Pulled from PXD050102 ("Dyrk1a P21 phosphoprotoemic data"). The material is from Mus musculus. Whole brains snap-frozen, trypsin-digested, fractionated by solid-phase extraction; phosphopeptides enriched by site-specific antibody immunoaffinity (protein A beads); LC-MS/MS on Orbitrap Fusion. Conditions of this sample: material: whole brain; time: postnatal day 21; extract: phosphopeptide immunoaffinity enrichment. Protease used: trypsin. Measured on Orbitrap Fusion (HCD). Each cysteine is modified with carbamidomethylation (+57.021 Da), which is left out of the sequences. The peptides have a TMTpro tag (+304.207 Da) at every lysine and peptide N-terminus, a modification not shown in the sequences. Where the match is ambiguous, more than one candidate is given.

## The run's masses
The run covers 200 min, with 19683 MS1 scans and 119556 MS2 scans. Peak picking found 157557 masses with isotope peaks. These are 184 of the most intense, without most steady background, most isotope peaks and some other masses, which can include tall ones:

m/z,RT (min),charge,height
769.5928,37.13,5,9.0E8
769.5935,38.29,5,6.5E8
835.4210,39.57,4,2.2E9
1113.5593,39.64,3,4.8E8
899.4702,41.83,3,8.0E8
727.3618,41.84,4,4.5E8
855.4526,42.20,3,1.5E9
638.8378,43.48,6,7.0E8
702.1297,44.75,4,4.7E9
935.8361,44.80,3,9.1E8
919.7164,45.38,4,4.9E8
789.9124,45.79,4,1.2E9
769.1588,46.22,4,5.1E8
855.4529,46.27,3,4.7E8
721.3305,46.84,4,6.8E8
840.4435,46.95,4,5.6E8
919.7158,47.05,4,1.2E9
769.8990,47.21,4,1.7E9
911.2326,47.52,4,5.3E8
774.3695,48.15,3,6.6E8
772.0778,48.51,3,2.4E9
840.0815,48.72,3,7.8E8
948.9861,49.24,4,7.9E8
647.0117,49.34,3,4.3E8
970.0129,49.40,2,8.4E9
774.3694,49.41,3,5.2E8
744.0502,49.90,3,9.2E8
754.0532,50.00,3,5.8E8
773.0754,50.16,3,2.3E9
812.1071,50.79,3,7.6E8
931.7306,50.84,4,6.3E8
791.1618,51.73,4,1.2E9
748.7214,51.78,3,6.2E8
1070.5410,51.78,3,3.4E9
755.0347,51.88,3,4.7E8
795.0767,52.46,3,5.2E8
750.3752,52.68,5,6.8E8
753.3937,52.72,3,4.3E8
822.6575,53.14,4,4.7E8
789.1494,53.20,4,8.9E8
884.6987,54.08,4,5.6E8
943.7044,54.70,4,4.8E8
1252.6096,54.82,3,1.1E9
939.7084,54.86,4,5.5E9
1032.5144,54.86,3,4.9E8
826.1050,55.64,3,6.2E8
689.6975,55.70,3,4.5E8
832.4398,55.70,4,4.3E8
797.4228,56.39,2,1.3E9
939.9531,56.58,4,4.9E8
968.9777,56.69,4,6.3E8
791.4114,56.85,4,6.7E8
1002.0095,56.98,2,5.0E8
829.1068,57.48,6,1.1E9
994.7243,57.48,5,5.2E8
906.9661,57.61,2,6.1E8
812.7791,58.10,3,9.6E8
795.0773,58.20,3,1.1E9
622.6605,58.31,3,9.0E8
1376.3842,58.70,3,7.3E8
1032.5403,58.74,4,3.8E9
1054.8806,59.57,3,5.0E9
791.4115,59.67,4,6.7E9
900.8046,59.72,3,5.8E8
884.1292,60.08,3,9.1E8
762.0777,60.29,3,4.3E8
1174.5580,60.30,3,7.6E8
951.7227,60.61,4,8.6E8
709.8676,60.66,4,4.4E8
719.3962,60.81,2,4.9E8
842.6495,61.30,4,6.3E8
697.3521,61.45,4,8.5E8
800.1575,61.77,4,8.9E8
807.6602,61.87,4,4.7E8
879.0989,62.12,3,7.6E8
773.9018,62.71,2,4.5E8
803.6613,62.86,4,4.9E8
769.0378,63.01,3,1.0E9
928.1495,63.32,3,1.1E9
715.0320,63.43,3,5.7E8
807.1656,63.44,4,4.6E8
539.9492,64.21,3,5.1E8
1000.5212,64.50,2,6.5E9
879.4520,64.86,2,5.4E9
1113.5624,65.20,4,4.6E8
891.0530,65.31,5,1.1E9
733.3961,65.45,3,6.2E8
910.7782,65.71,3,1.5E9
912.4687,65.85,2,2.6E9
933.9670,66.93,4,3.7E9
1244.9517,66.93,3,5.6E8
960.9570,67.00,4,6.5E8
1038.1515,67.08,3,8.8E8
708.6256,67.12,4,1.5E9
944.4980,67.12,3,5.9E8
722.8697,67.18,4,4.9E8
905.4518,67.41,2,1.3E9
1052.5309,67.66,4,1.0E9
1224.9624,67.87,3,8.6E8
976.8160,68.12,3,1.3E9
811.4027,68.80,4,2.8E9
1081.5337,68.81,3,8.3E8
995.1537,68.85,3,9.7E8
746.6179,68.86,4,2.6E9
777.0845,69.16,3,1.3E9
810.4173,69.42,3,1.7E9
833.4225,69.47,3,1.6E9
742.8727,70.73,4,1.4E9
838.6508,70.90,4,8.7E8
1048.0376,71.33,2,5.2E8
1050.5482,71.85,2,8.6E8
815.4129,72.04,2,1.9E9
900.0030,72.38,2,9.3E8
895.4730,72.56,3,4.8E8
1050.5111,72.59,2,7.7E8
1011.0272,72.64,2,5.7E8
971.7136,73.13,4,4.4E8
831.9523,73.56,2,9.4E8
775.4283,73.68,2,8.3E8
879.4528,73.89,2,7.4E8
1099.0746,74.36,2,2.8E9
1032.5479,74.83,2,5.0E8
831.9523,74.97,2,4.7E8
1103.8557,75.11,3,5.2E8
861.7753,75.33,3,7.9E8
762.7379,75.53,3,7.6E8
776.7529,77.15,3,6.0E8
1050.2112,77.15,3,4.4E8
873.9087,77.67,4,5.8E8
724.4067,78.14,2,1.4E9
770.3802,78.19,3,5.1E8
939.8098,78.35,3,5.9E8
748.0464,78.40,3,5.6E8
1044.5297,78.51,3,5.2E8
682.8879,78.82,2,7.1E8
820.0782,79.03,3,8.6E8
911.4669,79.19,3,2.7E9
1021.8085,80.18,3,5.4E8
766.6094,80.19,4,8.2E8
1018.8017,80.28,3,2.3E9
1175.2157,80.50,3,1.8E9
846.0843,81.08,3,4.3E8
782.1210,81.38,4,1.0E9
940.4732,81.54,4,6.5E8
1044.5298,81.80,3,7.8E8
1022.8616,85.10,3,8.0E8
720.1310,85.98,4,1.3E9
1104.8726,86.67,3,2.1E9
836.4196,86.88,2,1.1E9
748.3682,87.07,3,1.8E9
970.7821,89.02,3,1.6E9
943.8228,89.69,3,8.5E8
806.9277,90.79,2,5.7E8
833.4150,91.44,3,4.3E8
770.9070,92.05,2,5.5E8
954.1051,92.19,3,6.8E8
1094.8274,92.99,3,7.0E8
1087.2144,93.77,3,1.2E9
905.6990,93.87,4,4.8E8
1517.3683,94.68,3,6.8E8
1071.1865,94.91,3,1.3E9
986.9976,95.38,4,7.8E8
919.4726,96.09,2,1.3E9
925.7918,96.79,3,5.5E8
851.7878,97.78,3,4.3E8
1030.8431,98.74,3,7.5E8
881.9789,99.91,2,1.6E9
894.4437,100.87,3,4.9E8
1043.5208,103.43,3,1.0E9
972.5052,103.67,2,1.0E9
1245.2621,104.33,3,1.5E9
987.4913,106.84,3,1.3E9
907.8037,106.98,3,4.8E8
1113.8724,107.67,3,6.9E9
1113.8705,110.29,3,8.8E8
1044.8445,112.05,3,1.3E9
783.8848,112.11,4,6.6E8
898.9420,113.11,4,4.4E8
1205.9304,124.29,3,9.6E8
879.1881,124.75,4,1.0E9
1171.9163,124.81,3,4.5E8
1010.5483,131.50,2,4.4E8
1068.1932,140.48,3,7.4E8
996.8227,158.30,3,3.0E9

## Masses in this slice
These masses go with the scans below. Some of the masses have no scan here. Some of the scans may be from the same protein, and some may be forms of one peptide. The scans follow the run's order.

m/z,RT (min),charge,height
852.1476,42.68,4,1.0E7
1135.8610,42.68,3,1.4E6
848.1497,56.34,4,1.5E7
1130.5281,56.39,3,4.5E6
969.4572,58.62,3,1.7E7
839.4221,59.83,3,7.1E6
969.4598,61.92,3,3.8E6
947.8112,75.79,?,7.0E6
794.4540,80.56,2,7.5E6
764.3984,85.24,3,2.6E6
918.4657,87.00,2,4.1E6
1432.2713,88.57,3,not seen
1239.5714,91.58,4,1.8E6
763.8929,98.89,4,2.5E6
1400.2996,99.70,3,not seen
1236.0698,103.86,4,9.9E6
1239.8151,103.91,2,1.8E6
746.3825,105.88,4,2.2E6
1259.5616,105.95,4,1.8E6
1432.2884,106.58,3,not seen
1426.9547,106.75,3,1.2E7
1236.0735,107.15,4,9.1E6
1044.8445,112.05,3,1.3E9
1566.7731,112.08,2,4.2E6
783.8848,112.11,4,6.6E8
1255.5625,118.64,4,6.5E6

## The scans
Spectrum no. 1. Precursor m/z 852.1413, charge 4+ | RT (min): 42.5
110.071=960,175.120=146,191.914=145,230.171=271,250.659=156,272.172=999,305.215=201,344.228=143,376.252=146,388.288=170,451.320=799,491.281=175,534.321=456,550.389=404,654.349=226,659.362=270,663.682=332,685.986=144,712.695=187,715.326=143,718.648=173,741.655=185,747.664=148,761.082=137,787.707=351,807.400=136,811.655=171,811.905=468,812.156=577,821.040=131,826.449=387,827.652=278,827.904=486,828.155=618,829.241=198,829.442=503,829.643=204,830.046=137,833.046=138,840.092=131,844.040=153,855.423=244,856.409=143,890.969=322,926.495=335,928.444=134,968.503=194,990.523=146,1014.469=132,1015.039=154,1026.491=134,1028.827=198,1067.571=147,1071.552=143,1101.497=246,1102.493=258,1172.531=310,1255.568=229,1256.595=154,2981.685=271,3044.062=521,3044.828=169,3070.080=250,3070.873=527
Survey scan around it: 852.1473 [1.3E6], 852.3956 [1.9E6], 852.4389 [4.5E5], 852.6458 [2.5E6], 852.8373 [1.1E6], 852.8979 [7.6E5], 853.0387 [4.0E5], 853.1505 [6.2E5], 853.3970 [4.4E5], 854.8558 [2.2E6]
Sequence: ASAPGSSQNKDEAHM(ox)ASSAEEAWS(ph)PR
Probability correct: 90%
Alternatives: none in contention
Fragment assignments: y_1 (175.120) | y_2 (272.172) | b_1 (376.252) | b_3 (534.321) | b_8 (990.523) | b_11^2+ (826.449) | b_12^2+ (890.969) | b_13^2+ (926.495) | b_14^3+ (663.682) | b_15^3+ (712.695) | y_9-98 (1014.469) | y_10-98 (1101.497) | y_11-98 (1172.531) | p-98^4+ (827.652) | imm(H) (110.071) | whole tag (305.215) | p-98^4+ isotope (827.904) | p-98^4+ 2nd isotope (828.155) | y_10-98 isotope (1102.493)

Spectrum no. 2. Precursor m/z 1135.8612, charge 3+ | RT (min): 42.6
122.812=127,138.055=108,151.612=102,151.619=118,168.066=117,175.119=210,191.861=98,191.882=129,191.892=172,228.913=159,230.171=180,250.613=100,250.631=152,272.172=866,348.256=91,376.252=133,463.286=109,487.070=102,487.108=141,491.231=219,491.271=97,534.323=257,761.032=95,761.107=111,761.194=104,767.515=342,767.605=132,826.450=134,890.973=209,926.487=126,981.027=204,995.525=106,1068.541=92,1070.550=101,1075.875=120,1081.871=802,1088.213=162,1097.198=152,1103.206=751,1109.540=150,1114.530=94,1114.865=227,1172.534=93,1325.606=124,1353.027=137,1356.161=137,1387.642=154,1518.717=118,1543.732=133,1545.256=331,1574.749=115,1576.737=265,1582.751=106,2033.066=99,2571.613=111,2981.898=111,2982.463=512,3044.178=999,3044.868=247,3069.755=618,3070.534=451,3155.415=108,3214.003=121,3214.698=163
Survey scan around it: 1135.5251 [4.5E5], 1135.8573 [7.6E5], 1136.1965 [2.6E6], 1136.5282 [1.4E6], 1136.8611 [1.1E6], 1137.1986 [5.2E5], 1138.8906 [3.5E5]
The same neutral mass as scan 1, at another charge and at about the same time. Shared peaks include scan 1's b_1, b_3, b_11^2+, b_12^2+, b_13^2+, y_1 and y_2.
Sequence: ASAPGSSQNKDEAHM(ox)ASSAEEAWS(ph)PR
Probability correct: 70%
Alternatives: ASAPGSSQNKDEAHM(ox)ASS(ph)AEEAWSPR, probability 10%; ASAPGSSQNKDEAHM(ox)AS(ph)SAEEAWSPR, probability 10%
Positional isomers that this scan does not fully resolve.
Fragment assignments (top candidate): y_1 (175.119) | y_2 (272.172) | b_1 (376.252) | b_2 (463.286) | b_3 (534.323) | b_11^2+ (826.450) | b_12^2+ (890.973) | b_13^2+ (926.487) | b_15^2+ (1068.541) | y_11-98 (1172.534) | y_23-98^2+ (1387.642) | b_24-98^2+ (1518.717) | a_1 (348.256) | p-98^3+ (1103.206) | p-64^3+ (1114.530) | p-64^3+ isotope (1114.865)

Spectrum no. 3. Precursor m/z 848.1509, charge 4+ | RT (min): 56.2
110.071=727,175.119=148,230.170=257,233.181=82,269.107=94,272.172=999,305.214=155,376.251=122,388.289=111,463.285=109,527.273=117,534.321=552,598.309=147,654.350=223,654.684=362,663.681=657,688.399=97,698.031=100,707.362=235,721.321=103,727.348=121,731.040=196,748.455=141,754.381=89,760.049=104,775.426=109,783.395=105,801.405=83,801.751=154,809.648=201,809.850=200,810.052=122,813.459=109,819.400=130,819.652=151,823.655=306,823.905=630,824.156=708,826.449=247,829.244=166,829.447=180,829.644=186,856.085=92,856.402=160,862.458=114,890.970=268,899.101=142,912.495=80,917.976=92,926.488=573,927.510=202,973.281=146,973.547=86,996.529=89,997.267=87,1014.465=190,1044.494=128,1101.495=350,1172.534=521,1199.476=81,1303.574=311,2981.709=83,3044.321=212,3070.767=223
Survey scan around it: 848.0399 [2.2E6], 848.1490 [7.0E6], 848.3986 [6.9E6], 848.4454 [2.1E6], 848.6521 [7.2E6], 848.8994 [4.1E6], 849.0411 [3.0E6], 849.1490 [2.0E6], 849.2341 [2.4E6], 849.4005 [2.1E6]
Against scan 1, the neutral mass is about 15.96 Da lighter. Recurring here: scan 1's b_1, b_3, b_11^2+, b_12^2+, b_13^2+, b_14^3+, y_1 and y_2. Shifted by that mass, divided by the ion's charge: scan 1's b_15^3+ to 707.362.
Sequence: ASAPGSSQNKDEAHMASSAEEAWS(ph)PR
Probability correct: 99%
Alternatives: none in contention
Fragment assignments: y_1 (175.119) | y_2 (272.172) | y_10 (1199.476) | b_1 (376.251) | b_2 (463.285) | b_3 (534.321) | b_5 (688.399) | b_6 (775.426) | b_7 (862.458) | b_11^2+ (826.449) | b_12^2+ (890.970) | b_13^2+ (926.488) | b_14^3+ (663.681) | b_15^3+ (707.362) | b_16^3+ (731.040) | b_17^3+ (760.049) | y_4-98 (527.273) | y_5-98 (598.309) | y_6-98 (727.348) | y_7-98 (856.402) | y_9-98 (1014.465) | y_10-98 (1101.495) | y_11-98 (1172.534) | y_12-98 (1303.574) | b_13-17^2+ (917.976) | p-98^4+ (823.655) | int. HM (269.107) | imm(H) (110.071) | whole tag (305.214) | p-98^4+ isotope (823.905) | p-98^4+ 2nd isotope (824.156)

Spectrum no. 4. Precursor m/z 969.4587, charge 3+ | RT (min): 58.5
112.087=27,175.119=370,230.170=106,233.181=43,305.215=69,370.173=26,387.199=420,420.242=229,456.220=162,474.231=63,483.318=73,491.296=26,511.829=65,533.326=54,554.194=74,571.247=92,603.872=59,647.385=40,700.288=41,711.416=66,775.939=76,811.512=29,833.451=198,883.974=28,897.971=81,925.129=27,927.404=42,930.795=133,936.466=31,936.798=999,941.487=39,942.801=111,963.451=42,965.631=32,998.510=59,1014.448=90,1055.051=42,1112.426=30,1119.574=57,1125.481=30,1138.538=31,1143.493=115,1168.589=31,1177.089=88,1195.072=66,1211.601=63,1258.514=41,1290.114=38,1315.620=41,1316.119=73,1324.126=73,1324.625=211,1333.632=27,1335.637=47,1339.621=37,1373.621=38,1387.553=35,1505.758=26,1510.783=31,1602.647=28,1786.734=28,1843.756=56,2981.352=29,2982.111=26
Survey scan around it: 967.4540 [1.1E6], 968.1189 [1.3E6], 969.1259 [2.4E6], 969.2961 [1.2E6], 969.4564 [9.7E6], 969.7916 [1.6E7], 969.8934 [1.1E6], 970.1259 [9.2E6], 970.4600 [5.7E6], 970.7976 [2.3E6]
Sequence: DLKGPSSQEDESGGLEDS(ph)PDR
Probability correct: 99%
Alternatives: none in contention
Fragment assignments: y_1 (175.119) | y_3 (387.199) | y_4 (554.194) | y_10 (1112.426) | b_1 (420.242) | b_2 (533.326) | b_3 (965.631) | b_3^2+ (483.318) | b_4^2+ (511.829) | b_6^2+ (603.872) | b_7^2+ (647.385) | b_8^2+ (711.416) | b_9^2+ (775.939) | b_10^2+ (833.451) | b_11^2+ (897.971) | b_12^2+ (941.487) | b_14^2+ (998.510) | b_15^2+ (1055.051) | b_16^2+ (1119.574) | b_17^2+ (1177.089) | y_3-17 (370.173) | y_4-98 (456.220) | y_5-98 (571.247) | y_6-98 (700.288) | y_10-98 (1014.448) | y_11-98 (1143.493) | y_12-98 (1258.514) | y_13-98 (1387.553) | y_15-98 (1602.647) | y_17-98 (1786.734) | y_18-98 (1843.756) | y_19-98^2+ (1138.538) | y_20-98^2+ (1195.072) | b_18-98^2+ (1211.601) | p-98^3+ (936.798) | p-18^3+ (963.451) | imm(R-17) (112.087) | whole tag (305.215)

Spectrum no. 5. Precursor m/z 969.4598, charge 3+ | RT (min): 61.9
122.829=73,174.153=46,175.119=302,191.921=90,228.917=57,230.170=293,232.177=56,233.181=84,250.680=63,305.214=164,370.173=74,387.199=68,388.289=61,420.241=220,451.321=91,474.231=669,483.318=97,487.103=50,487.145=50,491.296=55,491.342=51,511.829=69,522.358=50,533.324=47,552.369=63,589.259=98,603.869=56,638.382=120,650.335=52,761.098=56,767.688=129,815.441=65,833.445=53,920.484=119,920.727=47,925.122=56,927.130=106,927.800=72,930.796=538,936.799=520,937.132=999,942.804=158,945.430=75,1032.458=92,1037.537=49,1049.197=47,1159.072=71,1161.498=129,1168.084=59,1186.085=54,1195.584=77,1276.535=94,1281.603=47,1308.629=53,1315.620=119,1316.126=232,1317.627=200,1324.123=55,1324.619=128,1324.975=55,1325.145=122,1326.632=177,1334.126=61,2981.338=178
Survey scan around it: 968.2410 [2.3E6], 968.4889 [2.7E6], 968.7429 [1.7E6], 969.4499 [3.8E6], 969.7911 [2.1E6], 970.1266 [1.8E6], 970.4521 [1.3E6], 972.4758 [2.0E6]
Same precursor as scan 4, but 3 min later. A modification may sit on another residue here, which would move the fragments between the two sites. Shared peaks include scan 4's b_1, b_2, b_3^2+, b_4^2+, b_6^2+, y_1 and y_3.
Sequence: DLKGPSS(ph)QEDESGGLEDSPDR
Probability correct: 90%
Alternatives: DLKGPS(ph)SQEDESGGLEDSPDR, probability 5%
Positional isomers that this scan does not fully resolve.
Fragment assignments (top candidate): y_1 (175.119) | y_3 (387.199) | y_4 (474.231) | y_5 (589.259) | y_9 (945.430) | y_10 (1032.458) | y_11 (1161.498) | y_12 (1276.535) | b_1 (420.241) | b_2 (533.324) | b_3^2+ (483.318) | b_4^2+ (511.829) | b_6^2+ (603.869) | y_3-17 (370.173) | b_7-98^2+ (638.382) | b_17-98^2+ (1168.084) | b_20-98^2+ (1317.627) | p-98^3+ (936.799) | whole tag (305.214) | p-98^3+ isotope (937.132)

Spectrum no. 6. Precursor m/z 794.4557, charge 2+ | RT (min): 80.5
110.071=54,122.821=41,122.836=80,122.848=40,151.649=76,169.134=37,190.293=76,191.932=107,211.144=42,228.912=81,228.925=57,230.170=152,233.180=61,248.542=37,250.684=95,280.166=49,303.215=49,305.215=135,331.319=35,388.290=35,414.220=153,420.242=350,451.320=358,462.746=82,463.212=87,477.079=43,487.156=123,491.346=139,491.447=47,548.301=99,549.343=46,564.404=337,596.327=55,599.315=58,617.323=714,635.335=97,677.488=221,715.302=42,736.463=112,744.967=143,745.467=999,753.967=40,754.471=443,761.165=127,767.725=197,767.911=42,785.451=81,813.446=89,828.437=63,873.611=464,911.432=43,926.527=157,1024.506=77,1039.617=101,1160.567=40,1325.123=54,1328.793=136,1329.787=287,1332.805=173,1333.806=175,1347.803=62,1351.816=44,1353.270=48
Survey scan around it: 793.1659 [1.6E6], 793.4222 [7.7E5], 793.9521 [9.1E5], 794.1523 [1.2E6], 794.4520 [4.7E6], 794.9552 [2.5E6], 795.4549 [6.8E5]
Sequence: DQS(ph)PVILK
Probability correct: 99%
Alternatives: none in contention
Fragment assignments: y_1 (451.320) | y_2 (564.404) | y_3 (677.488) | y_5 (873.611) | b_1 (420.242) | b_2 (548.301) | b_3 (715.302) | b_5 (911.432) | b_6 (1024.506) | b_3-98 (617.323) | b_5-98 (813.446) | b_6-98 (926.527) | b_7-98 (1039.617) | p-98^2+ (745.467) | p-18^2+ (785.451) | whole tag (305.215)

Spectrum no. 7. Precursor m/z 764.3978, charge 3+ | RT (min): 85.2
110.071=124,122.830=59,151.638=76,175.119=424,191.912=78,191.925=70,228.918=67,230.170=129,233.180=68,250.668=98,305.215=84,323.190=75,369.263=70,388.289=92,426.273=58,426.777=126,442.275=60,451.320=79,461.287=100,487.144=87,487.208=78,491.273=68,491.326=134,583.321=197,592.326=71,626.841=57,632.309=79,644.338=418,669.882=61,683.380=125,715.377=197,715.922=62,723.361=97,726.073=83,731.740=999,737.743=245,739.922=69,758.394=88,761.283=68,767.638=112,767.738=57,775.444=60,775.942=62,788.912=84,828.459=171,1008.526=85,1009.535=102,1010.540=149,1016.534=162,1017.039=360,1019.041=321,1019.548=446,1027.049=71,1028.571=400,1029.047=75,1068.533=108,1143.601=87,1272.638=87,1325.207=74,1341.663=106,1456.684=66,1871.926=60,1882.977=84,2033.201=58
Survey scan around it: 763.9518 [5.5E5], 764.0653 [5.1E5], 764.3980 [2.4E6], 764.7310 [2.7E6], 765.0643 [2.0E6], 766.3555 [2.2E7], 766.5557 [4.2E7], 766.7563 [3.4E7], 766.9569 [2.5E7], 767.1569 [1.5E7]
Sequence: KDS(ph)EDSLLAPSLGDR
Probability correct: 99%
Alternatives: none in contention
Fragment assignments: y_1 (175.119) | y_6 (644.338) | y_7 (715.377) | y_8 (828.459) | y_10 (1028.571) | y_11 (1143.601) | y_12 (1272.638) | b_1^2+ (369.263) | b_2^2+ (426.777) | b_3 (1019.548) | b_5^2+ (632.309) | b_8^2+ (788.912) | y_13-98 (1341.663) | y_14-98 (1456.684) | b_3-98^2+ (461.287) | b_5-98^2+ (583.321) | b_6-98^2+ (626.841) | b_7-98^2+ (683.380) | b_7-18^2+ (723.361) | b_8-98^2+ (739.922) | b_9-98^2+ (775.444) | p-98^3+ (731.740) | p-18^3+ (758.394) | whole tag (305.215) | b_9-98^2+ isotope (775.942)

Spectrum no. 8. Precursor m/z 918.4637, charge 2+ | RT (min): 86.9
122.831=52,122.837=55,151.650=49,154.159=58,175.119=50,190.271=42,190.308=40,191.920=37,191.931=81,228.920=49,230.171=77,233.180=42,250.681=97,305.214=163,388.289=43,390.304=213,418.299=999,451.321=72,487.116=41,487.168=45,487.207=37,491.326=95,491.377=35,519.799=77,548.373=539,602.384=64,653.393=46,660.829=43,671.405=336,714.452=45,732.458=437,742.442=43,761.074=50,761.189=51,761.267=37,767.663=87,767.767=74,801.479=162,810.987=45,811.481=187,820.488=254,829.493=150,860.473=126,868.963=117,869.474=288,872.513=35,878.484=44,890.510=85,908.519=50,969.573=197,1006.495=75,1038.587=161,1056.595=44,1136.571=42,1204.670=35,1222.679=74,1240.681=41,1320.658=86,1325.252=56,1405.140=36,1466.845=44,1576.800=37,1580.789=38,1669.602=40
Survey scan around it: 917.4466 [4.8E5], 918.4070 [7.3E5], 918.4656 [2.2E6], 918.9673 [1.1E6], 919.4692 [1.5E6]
Sequence: LPSS(ph)PAS(ph)PSPK
Probability correct: 98%
Alternatives: none in contention
Fragment assignments: y_1 (451.321) | y_2 (548.373) | y_4 (732.458) | b_1 (418.299) | b_3 (602.384) | y_4-18 (714.452) | y_5-98 (801.479) | y_6-98 (872.513) | y_7-98 (969.573) | y_8-98 (1136.571) | y_10-98 (1320.658) | y_10-98^2+ (660.829) | b_4-98 (671.405) | b_7-98 (1006.495) | a_1 (390.304) | p-98^2+ (869.474) | whole tag (305.214)

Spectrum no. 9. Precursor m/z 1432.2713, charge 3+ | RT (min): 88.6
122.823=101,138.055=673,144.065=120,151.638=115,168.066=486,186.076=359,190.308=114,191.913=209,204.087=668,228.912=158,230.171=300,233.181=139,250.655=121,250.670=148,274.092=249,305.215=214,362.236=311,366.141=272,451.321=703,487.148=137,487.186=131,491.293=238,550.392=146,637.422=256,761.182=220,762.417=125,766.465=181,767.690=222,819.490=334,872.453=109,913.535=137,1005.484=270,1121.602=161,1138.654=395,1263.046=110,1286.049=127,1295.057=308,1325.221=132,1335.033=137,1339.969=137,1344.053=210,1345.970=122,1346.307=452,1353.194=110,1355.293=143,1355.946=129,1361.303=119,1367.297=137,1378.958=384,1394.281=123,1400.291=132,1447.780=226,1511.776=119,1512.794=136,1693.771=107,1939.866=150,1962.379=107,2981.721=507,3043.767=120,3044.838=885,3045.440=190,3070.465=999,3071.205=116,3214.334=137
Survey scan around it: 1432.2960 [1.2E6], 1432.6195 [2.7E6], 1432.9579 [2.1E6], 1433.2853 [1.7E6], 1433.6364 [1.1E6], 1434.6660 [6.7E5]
Sequence: GPSSQEDES(ph)GGLEDS(ph)PDRGACSTPEM(ox)PQFESVK
Probability correct: 30%
Alternatives: GPSSQEDES(ph)GGLEDSPDRGACST(ph)PEM(ox)PQFESVK, probability 15%; GPSSQEDES(ph)GGLEDSPDRGACS(ph)TPEM(ox)PQFESVK, probability 10%; GPSSQEDESGGLEDS(ph)PDRGACST(ph)PEM(ox)PQFESVK, probability 10%
Positional isomers that this scan does not fully resolve.
Fragment assignments (top candidate): y_1 (451.321) | y_2 (550.392) | y_3 (637.422) | y_4 (766.465) | y_5 (913.535) | y_7 (1138.654) | y_10 (1511.776) | b_1 (362.236) | b_7 (1005.484) | y_10-64 (1447.780) | b_6-18 (872.453) | whole tag (305.215)

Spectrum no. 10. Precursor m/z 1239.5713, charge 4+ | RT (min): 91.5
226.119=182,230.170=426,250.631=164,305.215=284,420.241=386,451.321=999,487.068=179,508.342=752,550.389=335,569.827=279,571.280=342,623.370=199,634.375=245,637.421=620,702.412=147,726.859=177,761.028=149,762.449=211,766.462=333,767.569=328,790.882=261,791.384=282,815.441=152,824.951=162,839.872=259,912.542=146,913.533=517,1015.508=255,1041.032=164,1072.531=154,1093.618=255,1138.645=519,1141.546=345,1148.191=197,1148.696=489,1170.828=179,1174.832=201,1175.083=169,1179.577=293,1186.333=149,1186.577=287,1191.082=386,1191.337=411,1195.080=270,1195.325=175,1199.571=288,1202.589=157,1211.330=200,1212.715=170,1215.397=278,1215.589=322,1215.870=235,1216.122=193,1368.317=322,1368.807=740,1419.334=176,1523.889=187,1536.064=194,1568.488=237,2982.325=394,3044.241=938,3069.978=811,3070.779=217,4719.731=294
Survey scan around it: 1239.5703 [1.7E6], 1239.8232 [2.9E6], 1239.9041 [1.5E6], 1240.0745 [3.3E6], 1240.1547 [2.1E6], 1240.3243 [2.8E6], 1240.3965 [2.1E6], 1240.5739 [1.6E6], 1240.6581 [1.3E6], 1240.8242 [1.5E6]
Sequence: DLKGPS(ph)SQEDESGGLEDS(ph)PDRGACSTPEM(ox)PQFESVK
Probability correct: 30%
Alternatives: DLKGPSS(ph)QEDESGGLEDS(ph)PDRGACSTPEM(ox)PQFESVK, probability 25%; DLKGPS(ph)SQEDES(ph)GGLEDSPDRGACSTPEM(ox)PQFESVK, probability 10%; DLKGPS(ph)S(ph)QEDESGGLEDSPDRGACSTPEM(ox)PQFESVK, probability 5%
Positional isomers that this scan does not fully resolve.
Fragment assignments (top candidate): y_1 (451.321) | y_2 (550.389) | y_3 (637.421) | y_4 (766.462) | y_5 (913.533) | y_7 (1138.645) | y_7^2+ (569.827) | y_16^2+ (1072.531) | b_1 (420.241) | b_8-98^2+ (702.412) | whole tag (305.215)

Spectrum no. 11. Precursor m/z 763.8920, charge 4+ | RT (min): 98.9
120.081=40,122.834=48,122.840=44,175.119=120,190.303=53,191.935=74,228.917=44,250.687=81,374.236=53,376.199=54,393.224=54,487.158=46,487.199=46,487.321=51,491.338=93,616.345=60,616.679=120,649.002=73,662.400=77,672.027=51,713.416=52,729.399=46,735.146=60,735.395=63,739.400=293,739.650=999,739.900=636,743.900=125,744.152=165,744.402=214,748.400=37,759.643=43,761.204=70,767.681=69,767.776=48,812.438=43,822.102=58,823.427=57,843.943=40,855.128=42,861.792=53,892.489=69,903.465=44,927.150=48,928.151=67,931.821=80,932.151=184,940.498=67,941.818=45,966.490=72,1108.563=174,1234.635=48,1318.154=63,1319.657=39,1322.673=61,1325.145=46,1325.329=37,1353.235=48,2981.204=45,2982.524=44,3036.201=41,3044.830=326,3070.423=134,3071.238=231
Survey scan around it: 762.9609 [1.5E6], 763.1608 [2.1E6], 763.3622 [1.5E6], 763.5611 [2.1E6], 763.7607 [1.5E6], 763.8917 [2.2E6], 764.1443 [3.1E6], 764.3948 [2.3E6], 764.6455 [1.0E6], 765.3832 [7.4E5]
Sequence: S(ph)LPELDRDKSDSETEGLVFAR
Probability correct: 90%
Alternatives: none in contention
Fragment assignments: y_1 (175.119) | y_3 (393.224) | y_6 (662.400) | y_8 (892.489) | y_10 (1108.563) | y_15^3+ (672.027) | y_19^2+ (1234.635) | y_19^3+ (823.427) | b_11^3+ (649.002) | y_3-17 (376.199) | b_2-98 (487.321) | b_4-98 (713.416) | p-98^4+ (739.400) | p-17^4+ (759.643) | imm(F) (120.081) | p-98^4+ isotope (739.650) | p-98^4+ 2nd isotope (739.900)

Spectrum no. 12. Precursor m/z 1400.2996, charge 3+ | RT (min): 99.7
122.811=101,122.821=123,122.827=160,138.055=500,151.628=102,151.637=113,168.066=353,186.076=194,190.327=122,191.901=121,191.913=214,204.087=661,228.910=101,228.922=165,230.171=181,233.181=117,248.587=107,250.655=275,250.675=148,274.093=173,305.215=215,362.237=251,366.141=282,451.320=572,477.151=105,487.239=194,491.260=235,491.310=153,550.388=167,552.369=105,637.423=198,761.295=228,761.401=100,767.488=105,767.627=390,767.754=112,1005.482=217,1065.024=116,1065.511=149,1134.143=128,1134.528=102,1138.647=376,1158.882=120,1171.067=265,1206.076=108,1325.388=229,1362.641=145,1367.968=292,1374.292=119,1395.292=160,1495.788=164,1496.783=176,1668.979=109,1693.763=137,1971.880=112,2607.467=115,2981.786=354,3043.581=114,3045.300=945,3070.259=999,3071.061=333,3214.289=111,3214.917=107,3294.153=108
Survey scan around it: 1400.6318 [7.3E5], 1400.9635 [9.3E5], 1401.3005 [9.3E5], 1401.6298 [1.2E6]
Sequence: GPSSQEDES(ph)GGLEDSPDRGACSTPEMPQFESVK
Probability correct: 35%
Alternatives: GPSSQEDESGGLEDS(ph)PDRGACSTPEMPQFESVK, probability 30%; GPSSQEDESGGLEDSPDRGACST(ph)PEMPQFESVK, probability 15%; GPSSQEDESGGLEDSPDRGACS(ph)TPEMPQFESVK, probability 10%
Positional isomers that this scan does not fully resolve.
Fragment assignments (top candidate): y_1 (451.320) | y_2 (550.388) | y_3 (637.423) | y_7 (1138.647) | y_10 (1495.788) | b_1 (362.237) | b_7 (1005.482) | b_8 (1134.528) | whole tag (305.215) | y_10 isotope (1496.783)

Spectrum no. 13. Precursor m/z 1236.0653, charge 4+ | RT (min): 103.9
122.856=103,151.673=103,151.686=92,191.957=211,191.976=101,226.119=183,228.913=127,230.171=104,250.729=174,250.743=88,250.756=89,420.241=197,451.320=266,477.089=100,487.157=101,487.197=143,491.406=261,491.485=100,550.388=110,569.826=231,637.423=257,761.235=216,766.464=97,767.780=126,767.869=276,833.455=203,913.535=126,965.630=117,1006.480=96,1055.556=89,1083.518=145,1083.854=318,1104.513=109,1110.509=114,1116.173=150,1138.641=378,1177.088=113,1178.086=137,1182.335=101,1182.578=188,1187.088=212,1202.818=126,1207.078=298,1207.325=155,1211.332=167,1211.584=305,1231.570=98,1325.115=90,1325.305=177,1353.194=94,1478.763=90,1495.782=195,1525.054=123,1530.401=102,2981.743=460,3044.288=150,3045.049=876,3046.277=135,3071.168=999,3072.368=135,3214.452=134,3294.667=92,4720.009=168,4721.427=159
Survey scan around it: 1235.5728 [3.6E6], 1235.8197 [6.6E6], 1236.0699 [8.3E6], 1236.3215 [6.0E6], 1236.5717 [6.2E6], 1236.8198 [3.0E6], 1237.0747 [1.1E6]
Sequence: DLKGPSSQEDESGGLEDS(ph)PDRGACST(ph)PEMPQFESVK picked at isotope +2
Probability correct: 55%
Alternatives: DLKGPSSQEDESGGLEDS(ph)PDRGACS(ph)TPEMPQFESVK picked at isotope +2, probability 30%
Positional isomers that this scan does not fully resolve.
Fragment assignments (top candidate): y_1 (451.320) | y_2 (550.388) | y_3 (637.423) | y_4 (766.464) | y_5 (913.535) | y_7 (1138.641) | y_7^2+ (569.826) | y_10 (1495.782) | y_16^2+ (1104.513) | b_1 (420.241) | b_3 (965.630) | b_10^2+ (833.455) | b_17^2+ (1177.088) | y_10-17 (1478.763)

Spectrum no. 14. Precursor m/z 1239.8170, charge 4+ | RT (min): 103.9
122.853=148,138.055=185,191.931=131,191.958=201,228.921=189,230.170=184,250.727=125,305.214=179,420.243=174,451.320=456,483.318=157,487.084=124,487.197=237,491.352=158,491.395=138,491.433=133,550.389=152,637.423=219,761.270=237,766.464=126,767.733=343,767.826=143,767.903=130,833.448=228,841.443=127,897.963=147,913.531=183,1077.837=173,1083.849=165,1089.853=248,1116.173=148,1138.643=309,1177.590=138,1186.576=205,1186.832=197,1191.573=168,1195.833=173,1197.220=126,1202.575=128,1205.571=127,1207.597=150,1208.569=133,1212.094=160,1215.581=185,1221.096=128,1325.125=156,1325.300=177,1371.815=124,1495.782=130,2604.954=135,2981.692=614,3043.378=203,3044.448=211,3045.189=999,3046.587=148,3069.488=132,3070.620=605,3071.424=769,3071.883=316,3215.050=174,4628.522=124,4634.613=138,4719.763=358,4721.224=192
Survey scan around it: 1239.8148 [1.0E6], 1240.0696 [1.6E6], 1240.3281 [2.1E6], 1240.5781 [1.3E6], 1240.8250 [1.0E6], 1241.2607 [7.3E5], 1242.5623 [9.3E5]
Sequence: DLKGPSSQEDESGGLEDS(ph)PDRGACST(ph)PEM(ox)PQFESVK picked at isotope +1
Probability correct: 35%
Alternatives: DLKGPSSQEDESGGLEDS(ph)PDRGACS(ph)TPEM(ox)PQFESVK picked at isotope +1, probability 15%; DLKGPSSQEDES(ph)GGLEDS(ph)PDRGACSTPEM(ox)PQFESVK picked at isotope +1, probability 10%; DLKGPSSQEDESGGLEDSPDRGACS(ph)T(ph)PEM(ox)PQFESVK picked at isotope +1, probability 10%
Positional isomers that this scan does not fully resolve.
Fragment assignments (top candidate): y_1 (451.320) | y_2 (550.389) | y_3 (637.423) | y_4 (766.464) | y_5 (913.531) | y_7 (1138.643) | b_1 (420.243) | b_3^2+ (483.318) | b_10^2+ (833.448) | whole tag (305.214)

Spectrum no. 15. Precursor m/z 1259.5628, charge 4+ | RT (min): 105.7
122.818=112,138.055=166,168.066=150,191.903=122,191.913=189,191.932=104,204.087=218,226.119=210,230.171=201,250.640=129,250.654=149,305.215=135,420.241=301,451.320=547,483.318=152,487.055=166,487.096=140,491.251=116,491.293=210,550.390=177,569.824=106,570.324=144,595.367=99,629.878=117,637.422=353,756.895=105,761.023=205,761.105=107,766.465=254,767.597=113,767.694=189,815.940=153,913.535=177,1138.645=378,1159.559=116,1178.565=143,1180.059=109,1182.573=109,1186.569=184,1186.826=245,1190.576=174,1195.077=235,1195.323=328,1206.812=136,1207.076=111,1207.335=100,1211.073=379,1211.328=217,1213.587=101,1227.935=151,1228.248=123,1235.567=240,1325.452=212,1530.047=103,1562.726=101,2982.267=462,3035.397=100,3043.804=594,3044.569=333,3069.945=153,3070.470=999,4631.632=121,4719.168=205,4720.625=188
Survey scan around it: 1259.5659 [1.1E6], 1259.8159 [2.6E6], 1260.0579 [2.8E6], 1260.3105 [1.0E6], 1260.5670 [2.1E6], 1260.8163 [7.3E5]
Sequence: DLKGPS(ph)S(ph)QEDESGGLEDS(ph)PDRGACSTPEM(ox)PQFESVK
Probability correct: 15%
Alternatives: DLKGPS(ph)SQEDES(ph)GGLEDS(ph)PDRGACSTPEM(ox)PQFESVK, probability 10%; DLKGPSS(ph)QEDES(ph)GGLEDS(ph)PDRGACSTPEM(ox)PQFESVK, probability 10%; DLKGPS(ph)SQEDESGGLEDS(ph)PDRGACST(ph)PEM(ox)PQFESVK, probability 10%
Positional isomers that this scan does not fully resolve.
Fragment assignments (top candidate): y_1 (451.320) | y_2 (550.390) | y_3 (637.422) | y_4 (766.465) | y_5 (913.535) | y_7 (1138.645) | y_7^2+ (569.824) | y_18^2+ (1178.565) | b_1 (420.241) | b_3^2+ (483.318) | whole tag (305.215) | y_7^2+ isotope (570.324)

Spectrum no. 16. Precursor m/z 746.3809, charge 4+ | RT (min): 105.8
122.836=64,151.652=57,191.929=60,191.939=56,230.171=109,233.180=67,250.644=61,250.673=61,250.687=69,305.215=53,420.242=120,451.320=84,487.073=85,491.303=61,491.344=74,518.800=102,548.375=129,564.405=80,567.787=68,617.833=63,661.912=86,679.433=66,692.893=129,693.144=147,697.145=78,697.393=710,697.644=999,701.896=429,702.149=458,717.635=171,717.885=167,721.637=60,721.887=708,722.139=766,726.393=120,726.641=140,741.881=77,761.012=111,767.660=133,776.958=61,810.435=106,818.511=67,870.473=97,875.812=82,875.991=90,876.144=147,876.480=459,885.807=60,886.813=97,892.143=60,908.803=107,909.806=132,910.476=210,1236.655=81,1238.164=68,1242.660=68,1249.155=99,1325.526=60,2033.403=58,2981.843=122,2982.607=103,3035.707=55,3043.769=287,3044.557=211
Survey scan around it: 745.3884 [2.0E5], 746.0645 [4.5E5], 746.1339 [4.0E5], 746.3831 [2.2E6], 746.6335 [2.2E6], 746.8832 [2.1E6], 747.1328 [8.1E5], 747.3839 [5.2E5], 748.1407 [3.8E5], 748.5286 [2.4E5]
Sequence: DKS(ph)DS(ph)ETEGLVFARDLK
Probability correct: 85%
Alternatives: none in contention
Fragment assignments: y_1 (451.320) | y_2 (564.405) | y_3 (679.433) | y_9^2+ (661.912) | y_11^2+ (776.958) | b_1 (420.242) | b_4^2+ (567.787) | y_4-17 (818.511) | y_13-98^2+ (875.991) | b_4-98^2+ (518.800) | p-98^4+ (721.887) | p-18^4+ (741.881) | whole tag (305.215) | p-98^4+ isotope (722.139)

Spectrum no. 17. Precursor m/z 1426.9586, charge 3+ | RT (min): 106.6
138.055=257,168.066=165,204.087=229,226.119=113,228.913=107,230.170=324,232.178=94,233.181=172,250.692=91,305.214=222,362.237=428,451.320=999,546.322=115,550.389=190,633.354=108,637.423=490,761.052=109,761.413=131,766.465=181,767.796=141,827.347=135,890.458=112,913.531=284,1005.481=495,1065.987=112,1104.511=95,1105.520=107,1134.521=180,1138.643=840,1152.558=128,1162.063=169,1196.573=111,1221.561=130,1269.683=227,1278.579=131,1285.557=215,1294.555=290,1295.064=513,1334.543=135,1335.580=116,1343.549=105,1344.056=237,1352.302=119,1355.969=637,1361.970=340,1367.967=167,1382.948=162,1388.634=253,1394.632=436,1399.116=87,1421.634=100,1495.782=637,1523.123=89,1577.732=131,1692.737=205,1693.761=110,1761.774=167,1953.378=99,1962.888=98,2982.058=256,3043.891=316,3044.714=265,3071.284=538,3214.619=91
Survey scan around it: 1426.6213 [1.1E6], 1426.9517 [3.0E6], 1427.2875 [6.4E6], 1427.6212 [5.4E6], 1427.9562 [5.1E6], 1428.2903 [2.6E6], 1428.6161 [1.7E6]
Sequence: GPSSQEDESGGLEDS(ph)PDRGACST(ph)PEMPQFESVK
Probability correct: 70%
Alternatives: GPSSQEDESGGLEDS(ph)PDRGACS(ph)TPEMPQFESVK, probability 25%
Positional isomers that this scan does not fully resolve.
Fragment assignments (top candidate): y_1 (451.320) | y_2 (550.389) | y_3 (637.423) | y_4 (766.465) | y_5 (913.531) | y_7 (1138.643) | y_8 (1269.683) | y_10 (1495.782) | y_16^2+ (1104.511) | b_1 (362.237) | b_3 (546.322) | b_4 (633.354) | b_5 (761.413) | b_6 (890.458) | b_7 (1005.481) | b_8 (1134.521) | b_9 (1221.561) | b_10 (1278.579) | b_13 (1577.732) | b_15-98 (1761.774) | b_23-98^2+ (1343.549) | int. PQ (226.119) | whole tag (305.214) | b_23-98^2+ isotope (1344.056)

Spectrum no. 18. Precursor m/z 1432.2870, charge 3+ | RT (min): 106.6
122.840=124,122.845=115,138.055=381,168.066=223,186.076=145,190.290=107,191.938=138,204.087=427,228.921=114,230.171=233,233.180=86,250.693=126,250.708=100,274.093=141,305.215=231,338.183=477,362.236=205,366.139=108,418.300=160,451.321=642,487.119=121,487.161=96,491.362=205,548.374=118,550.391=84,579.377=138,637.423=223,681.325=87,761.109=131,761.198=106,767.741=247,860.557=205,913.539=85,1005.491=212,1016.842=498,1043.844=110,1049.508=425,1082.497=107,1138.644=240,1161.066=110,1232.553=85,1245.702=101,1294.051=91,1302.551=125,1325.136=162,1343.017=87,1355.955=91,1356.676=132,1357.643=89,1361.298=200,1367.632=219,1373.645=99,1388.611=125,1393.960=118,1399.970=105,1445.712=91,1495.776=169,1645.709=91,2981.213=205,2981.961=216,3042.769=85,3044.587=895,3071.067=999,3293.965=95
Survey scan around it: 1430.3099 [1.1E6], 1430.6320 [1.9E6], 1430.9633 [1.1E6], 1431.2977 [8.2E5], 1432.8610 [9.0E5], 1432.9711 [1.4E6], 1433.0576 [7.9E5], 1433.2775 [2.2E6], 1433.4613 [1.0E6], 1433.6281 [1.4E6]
Sequence: GPSSQEDES(ph)GGLEDS(ph)PDRGACSTPEM(ox)PQFESVK
Probability correct: 20%
Alternatives: GPSSQEDES(ph)GGLEDSPDRGACST(ph)PEM(ox)PQFESVK, probability 10%; GPSSQEDESGGLEDS(ph)PDRGACST(ph)PEM(ox)PQFESVK, probability 10%; GPSSQEDES(ph)GGLEDSPDRGACS(ph)TPEM(ox)PQFESVK, probability 5%
Positional isomers that this scan does not fully resolve.
Fragment assignments (top candidate): y_1 (451.321) | y_2 (550.391) | y_3 (637.423) | y_5 (913.539) | y_7 (1138.644) | y_26^2+ (1645.709) | b_1 (362.236) | b_7 (1005.491) | whole tag (305.215)

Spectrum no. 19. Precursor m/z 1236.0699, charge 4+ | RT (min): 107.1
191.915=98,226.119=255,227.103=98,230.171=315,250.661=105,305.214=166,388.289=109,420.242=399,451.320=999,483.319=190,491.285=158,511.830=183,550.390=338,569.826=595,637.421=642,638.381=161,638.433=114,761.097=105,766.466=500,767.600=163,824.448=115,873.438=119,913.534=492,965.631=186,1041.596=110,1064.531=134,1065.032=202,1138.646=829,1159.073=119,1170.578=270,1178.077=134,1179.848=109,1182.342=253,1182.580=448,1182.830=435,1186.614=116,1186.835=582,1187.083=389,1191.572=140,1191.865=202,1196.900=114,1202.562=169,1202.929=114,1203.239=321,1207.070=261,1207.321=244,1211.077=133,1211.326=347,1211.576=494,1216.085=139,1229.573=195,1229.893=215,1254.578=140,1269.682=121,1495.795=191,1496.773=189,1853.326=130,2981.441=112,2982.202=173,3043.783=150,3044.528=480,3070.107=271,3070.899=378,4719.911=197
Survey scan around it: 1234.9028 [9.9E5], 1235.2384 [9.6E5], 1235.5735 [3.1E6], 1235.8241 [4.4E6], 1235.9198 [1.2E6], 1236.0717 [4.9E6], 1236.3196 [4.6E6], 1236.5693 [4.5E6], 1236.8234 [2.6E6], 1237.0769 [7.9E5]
Sequence: DLKGPSS(ph)QEDESGGLEDS(ph)PDRGACSTPEMPQFESVK picked at isotope +2
Probability correct: 45%
Alternatives: DLKGPS(ph)SQEDESGGLEDS(ph)PDRGACSTPEMPQFESVK picked at isotope +2, probability 30%; DLKGPSS(ph)QEDES(ph)GGLEDSPDRGACSTPEMPQFESVK picked at isotope +2, probability 10%; DLKGPS(ph)SQEDES(ph)GGLEDSPDRGACSTPEMPQFESVK picked at isotope +2, probability 5%
Positional isomers that this scan does not fully resolve.
Fragment assignments (top candidate): y_1 (451.320) | y_2 (550.390) | y_3 (637.421) | y_4 (766.466) | y_5 (913.534) | y_6 (1041.596) | y_7 (1138.646) | y_7^2+ (569.826) | y_8 (1269.682) | y_10 (1495.795) | y_16^2+ (1064.531) | y_18^2+ (1170.578) | b_1 (420.242) | b_3 (965.631) | b_3^2+ (483.319) | b_4^2+ (511.830) | b_10^2+ (873.438) | b_7-98^2+ (638.381) | b_10-98^2+ (824.448) | p-98^4+ (1211.077) | int. PQ (226.119) | int. PE (227.103) | whole tag (305.214) | y_16^2+ isotope (1065.032) | p-98^4+ isotope (1211.326) | p-98^4+ 2nd isotope (1211.576)

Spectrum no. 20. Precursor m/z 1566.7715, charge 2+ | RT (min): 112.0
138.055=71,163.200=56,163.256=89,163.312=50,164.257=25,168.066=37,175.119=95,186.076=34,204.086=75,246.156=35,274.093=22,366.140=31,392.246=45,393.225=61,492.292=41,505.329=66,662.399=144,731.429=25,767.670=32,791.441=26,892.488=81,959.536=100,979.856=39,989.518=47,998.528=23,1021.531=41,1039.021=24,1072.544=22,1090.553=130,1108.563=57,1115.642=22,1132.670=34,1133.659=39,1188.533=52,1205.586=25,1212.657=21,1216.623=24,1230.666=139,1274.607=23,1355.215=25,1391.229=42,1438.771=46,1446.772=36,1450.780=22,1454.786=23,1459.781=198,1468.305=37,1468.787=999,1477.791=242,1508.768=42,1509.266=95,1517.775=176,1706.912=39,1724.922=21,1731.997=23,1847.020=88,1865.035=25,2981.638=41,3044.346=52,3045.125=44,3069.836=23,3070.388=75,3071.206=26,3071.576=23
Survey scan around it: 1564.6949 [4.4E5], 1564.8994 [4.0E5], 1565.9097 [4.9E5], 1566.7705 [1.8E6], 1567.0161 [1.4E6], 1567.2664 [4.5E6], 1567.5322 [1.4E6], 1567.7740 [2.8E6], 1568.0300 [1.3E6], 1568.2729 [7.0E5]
Compared with scan 11, this peptide measures about 79.99 Da heavier. Shared peaks include that scan's y_1, y_3, y_6 and y_8. Moved by the same mass: scan 11's y_10 to 1188.533.
Sequence: SLPELDRDKS(ph)DS(ph)ETEGLVFAR
Probability correct: 99%
Alternatives: none in contention
Fragment assignments: y_1 (175.119) | y_2 (246.156) | y_3 (393.225) | y_4 (492.292) | y_6 (662.399) | y_7 (791.441) | y_8 (892.488) | y_9 (1021.531) | y_10 (1188.533) | b_1 (392.246) | b_2 (505.329) | b_4 (731.429) | b_6 (959.536) | b_7 (1115.642) | b_8 (1230.666) | y_10-98 (1090.553) | y_11-98 (1205.586) | b_8-18 (1212.657) | b_10-98 (1731.997) | b_11-98 (1847.020) | p-98^2+ (1517.775)

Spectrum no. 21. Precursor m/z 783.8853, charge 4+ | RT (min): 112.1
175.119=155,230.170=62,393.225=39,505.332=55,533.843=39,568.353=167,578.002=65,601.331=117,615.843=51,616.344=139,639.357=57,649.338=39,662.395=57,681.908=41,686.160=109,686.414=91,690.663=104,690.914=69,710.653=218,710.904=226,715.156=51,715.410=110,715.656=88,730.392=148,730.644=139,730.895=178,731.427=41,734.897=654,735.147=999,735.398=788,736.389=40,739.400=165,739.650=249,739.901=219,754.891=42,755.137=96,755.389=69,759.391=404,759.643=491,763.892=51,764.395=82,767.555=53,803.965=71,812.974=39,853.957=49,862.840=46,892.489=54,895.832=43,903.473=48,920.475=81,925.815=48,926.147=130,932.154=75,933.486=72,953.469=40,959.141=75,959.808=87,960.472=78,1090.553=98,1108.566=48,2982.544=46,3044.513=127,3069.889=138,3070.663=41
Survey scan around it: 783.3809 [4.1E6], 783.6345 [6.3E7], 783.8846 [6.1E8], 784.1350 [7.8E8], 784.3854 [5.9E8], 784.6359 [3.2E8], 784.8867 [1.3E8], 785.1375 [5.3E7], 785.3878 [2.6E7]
The same neutral mass as scan 20, in a different charge state and at about the same time. Shared peaks include that scan's b_2, b_4, y_1, y_3, y_6 and y_8.
Sequence: SLPELDRDKS(ph)DS(ph)ETEGLVFAR
Probability correct: 90%
Alternatives: none in contention
Fragment assignments: y_1 (175.119) | y_3 (393.225) | y_6 (662.395) | y_8 (892.489) | b_2 (505.332) | b_4 (731.427) | b_8^2+ (615.843) | y_10-98 (1090.553) | p-98^4+ (759.391) | p-98^4+ isotope (759.643)

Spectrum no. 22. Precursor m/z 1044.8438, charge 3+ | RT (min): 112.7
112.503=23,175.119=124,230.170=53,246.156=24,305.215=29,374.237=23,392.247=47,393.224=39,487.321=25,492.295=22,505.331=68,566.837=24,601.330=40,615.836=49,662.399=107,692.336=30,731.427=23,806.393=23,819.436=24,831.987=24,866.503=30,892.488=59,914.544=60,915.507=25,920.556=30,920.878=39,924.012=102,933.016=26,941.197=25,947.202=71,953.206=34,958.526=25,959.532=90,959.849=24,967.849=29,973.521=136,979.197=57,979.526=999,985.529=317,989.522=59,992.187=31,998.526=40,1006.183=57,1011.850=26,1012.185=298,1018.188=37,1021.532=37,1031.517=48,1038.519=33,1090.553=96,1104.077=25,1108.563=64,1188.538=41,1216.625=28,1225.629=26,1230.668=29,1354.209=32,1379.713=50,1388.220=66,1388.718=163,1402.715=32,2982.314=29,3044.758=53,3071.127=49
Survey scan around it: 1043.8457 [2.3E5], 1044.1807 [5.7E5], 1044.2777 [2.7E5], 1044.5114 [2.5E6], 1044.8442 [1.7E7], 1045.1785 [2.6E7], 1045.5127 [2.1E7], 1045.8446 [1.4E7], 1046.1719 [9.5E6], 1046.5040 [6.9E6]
The same neutral mass as scan 21, at another charge. Shared peaks include scan 21's b_2, b_4, b_8^2+, y_1, y_3, y_6 and y_8.
Sequence: SLPELDRDKS(ph)DS(ph)ETEGLVFAR
Probability correct: 99%
Alternatives: none in contention
Fragment assignments: y_1 (175.119) | y_2 (246.156) | y_3 (393.224) | y_4 (492.295) | y_6 (662.399) | y_8 (892.488) | y_9 (1021.532) | y_10 (1188.538) | b_1 (392.247) | b_2 (505.331) | b_4 (731.427) | b_6 (959.532) | b_8 (1230.668) | b_8^2+ (615.836) | b_9^2+ (831.987) | y_10-98 (1090.553) | b_2-18 (487.321) | b_10-98^2+ (866.503) | b_11-98^2+ (924.012) | p-98^3+ (1012.185) | whole tag (305.215)

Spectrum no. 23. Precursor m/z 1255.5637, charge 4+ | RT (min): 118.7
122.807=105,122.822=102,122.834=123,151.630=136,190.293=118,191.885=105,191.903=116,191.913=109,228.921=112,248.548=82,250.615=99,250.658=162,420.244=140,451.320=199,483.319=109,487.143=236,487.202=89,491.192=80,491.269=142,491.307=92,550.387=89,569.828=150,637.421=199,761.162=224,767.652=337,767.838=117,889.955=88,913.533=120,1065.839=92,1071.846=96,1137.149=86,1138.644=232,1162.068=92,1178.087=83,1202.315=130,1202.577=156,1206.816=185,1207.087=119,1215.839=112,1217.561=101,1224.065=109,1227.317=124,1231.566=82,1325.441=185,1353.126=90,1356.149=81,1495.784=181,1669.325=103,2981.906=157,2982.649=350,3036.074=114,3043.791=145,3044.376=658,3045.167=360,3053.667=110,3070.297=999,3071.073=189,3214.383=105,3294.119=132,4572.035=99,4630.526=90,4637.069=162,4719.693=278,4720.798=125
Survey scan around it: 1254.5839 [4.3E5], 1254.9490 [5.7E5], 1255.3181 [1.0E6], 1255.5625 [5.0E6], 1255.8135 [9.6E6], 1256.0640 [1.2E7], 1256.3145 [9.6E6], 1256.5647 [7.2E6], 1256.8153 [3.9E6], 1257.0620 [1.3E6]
Sequence: unknown

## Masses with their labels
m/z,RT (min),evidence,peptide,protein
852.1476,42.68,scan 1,ASAPGSSQNKDEAHM(ox)ASSAEEAWS(ph)PR,Epb41l1
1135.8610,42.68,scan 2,ASAPGSSQNKDEAHM(ox)ASSAEEAWS(ph)PR (site uncertain),Epb41l1
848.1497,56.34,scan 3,ASAPGSSQNKDEAHMASSAEEAWS(ph)PR,Epb41l1
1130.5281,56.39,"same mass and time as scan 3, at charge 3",ASAPGSSQNKDEAHMASSAEEAWS(ph)PR,Epb41l1
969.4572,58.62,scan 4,DLKGPSSQEDESGGLEDS(ph)PDR,Epb41l1
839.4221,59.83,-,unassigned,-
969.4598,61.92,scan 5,DLKGPSS(ph)QEDESGGLEDSPDR (site uncertain),Epb41l1
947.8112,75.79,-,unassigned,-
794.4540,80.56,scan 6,DQS(ph)PVILK,Epb41l1
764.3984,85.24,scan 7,KDS(ph)EDSLLAPSLGDR,Epb41l1
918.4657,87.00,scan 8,LPSS(ph)PAS(ph)PSPK,Epb41l1
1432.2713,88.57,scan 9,GPSSQEDES(ph)GGLEDS(ph)PDRGACSTPEM(ox)PQFESVK (only a guess),"Epb41l1, if the peptide is right"
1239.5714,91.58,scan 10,DLKGPS(ph)SQEDESGGLEDS(ph)PDRGACSTPEM(ox)PQFESVK (only a guess),"Epb41l1, if the peptide is right"
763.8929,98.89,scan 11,S(ph)LPELDRDKSDSETEGLVFAR,Epb41l1
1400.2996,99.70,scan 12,GPSSQEDES(ph)GGLEDSPDRGACSTPEMPQFESVK (site uncertain),Epb41l1
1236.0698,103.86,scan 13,DLKGPSSQEDESGGLEDS(ph)PDRGACST(ph)PEMPQFESVK picked at isotope +2 (site uncertain),Epb41l1
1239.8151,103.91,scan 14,DLKGPSSQEDESGGLEDS(ph)PDRGACST(ph)PEM(ox)PQFESVK picked at isotope +1 (only a guess),"Epb41l1, if the peptide is right"
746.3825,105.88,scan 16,DKS(ph)DS(ph)ETEGLVFARDLK,Epb41l1
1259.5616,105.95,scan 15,DLKGPS(ph)S(ph)QEDESGGLEDS(ph)PDRGACSTPEM(ox)PQFESVK (only a guess),"Epb41l1, if the peptide is right"
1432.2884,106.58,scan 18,GPSSQEDES(ph)GGLEDS(ph)PDRGACSTPEM(ox)PQFESVK (only a guess),"Epb41l1, if the peptide is right"
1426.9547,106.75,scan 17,GPSSQEDESGGLEDS(ph)PDRGACST(ph)PEMPQFESVK (site uncertain),Epb41l1
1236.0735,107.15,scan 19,DLKGPSS(ph)QEDESGGLEDS(ph)PDRGACSTPEMPQFESVK picked at isotope +2 (site uncertain),Epb41l1
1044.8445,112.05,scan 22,SLPELDRDKS(ph)DS(ph)ETEGLVFAR,Epb41l1
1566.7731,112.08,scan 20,SLPELDRDKS(ph)DS(ph)ETEGLVFAR,Epb41l1
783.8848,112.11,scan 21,SLPELDRDKS(ph)DS(ph)ETEGLVFAR,Epb41l1
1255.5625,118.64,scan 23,unassigned,-

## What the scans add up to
- Scans 1, 2, 3, 4, 5, 6, 7, 8, 11, 12, 13, 16, 17, 19, 20, 21 and 22: 9 peptides of Erythrocyte membrane protein band 4.1 like 1 (Epb41l1, E9PV14). These scans cover residues 537-547, 757-771, 804-829, 1008-1015 and 1316-1372 of its 1556 residues. Scans 9, 10, 14, 15 and 18 may belong here too.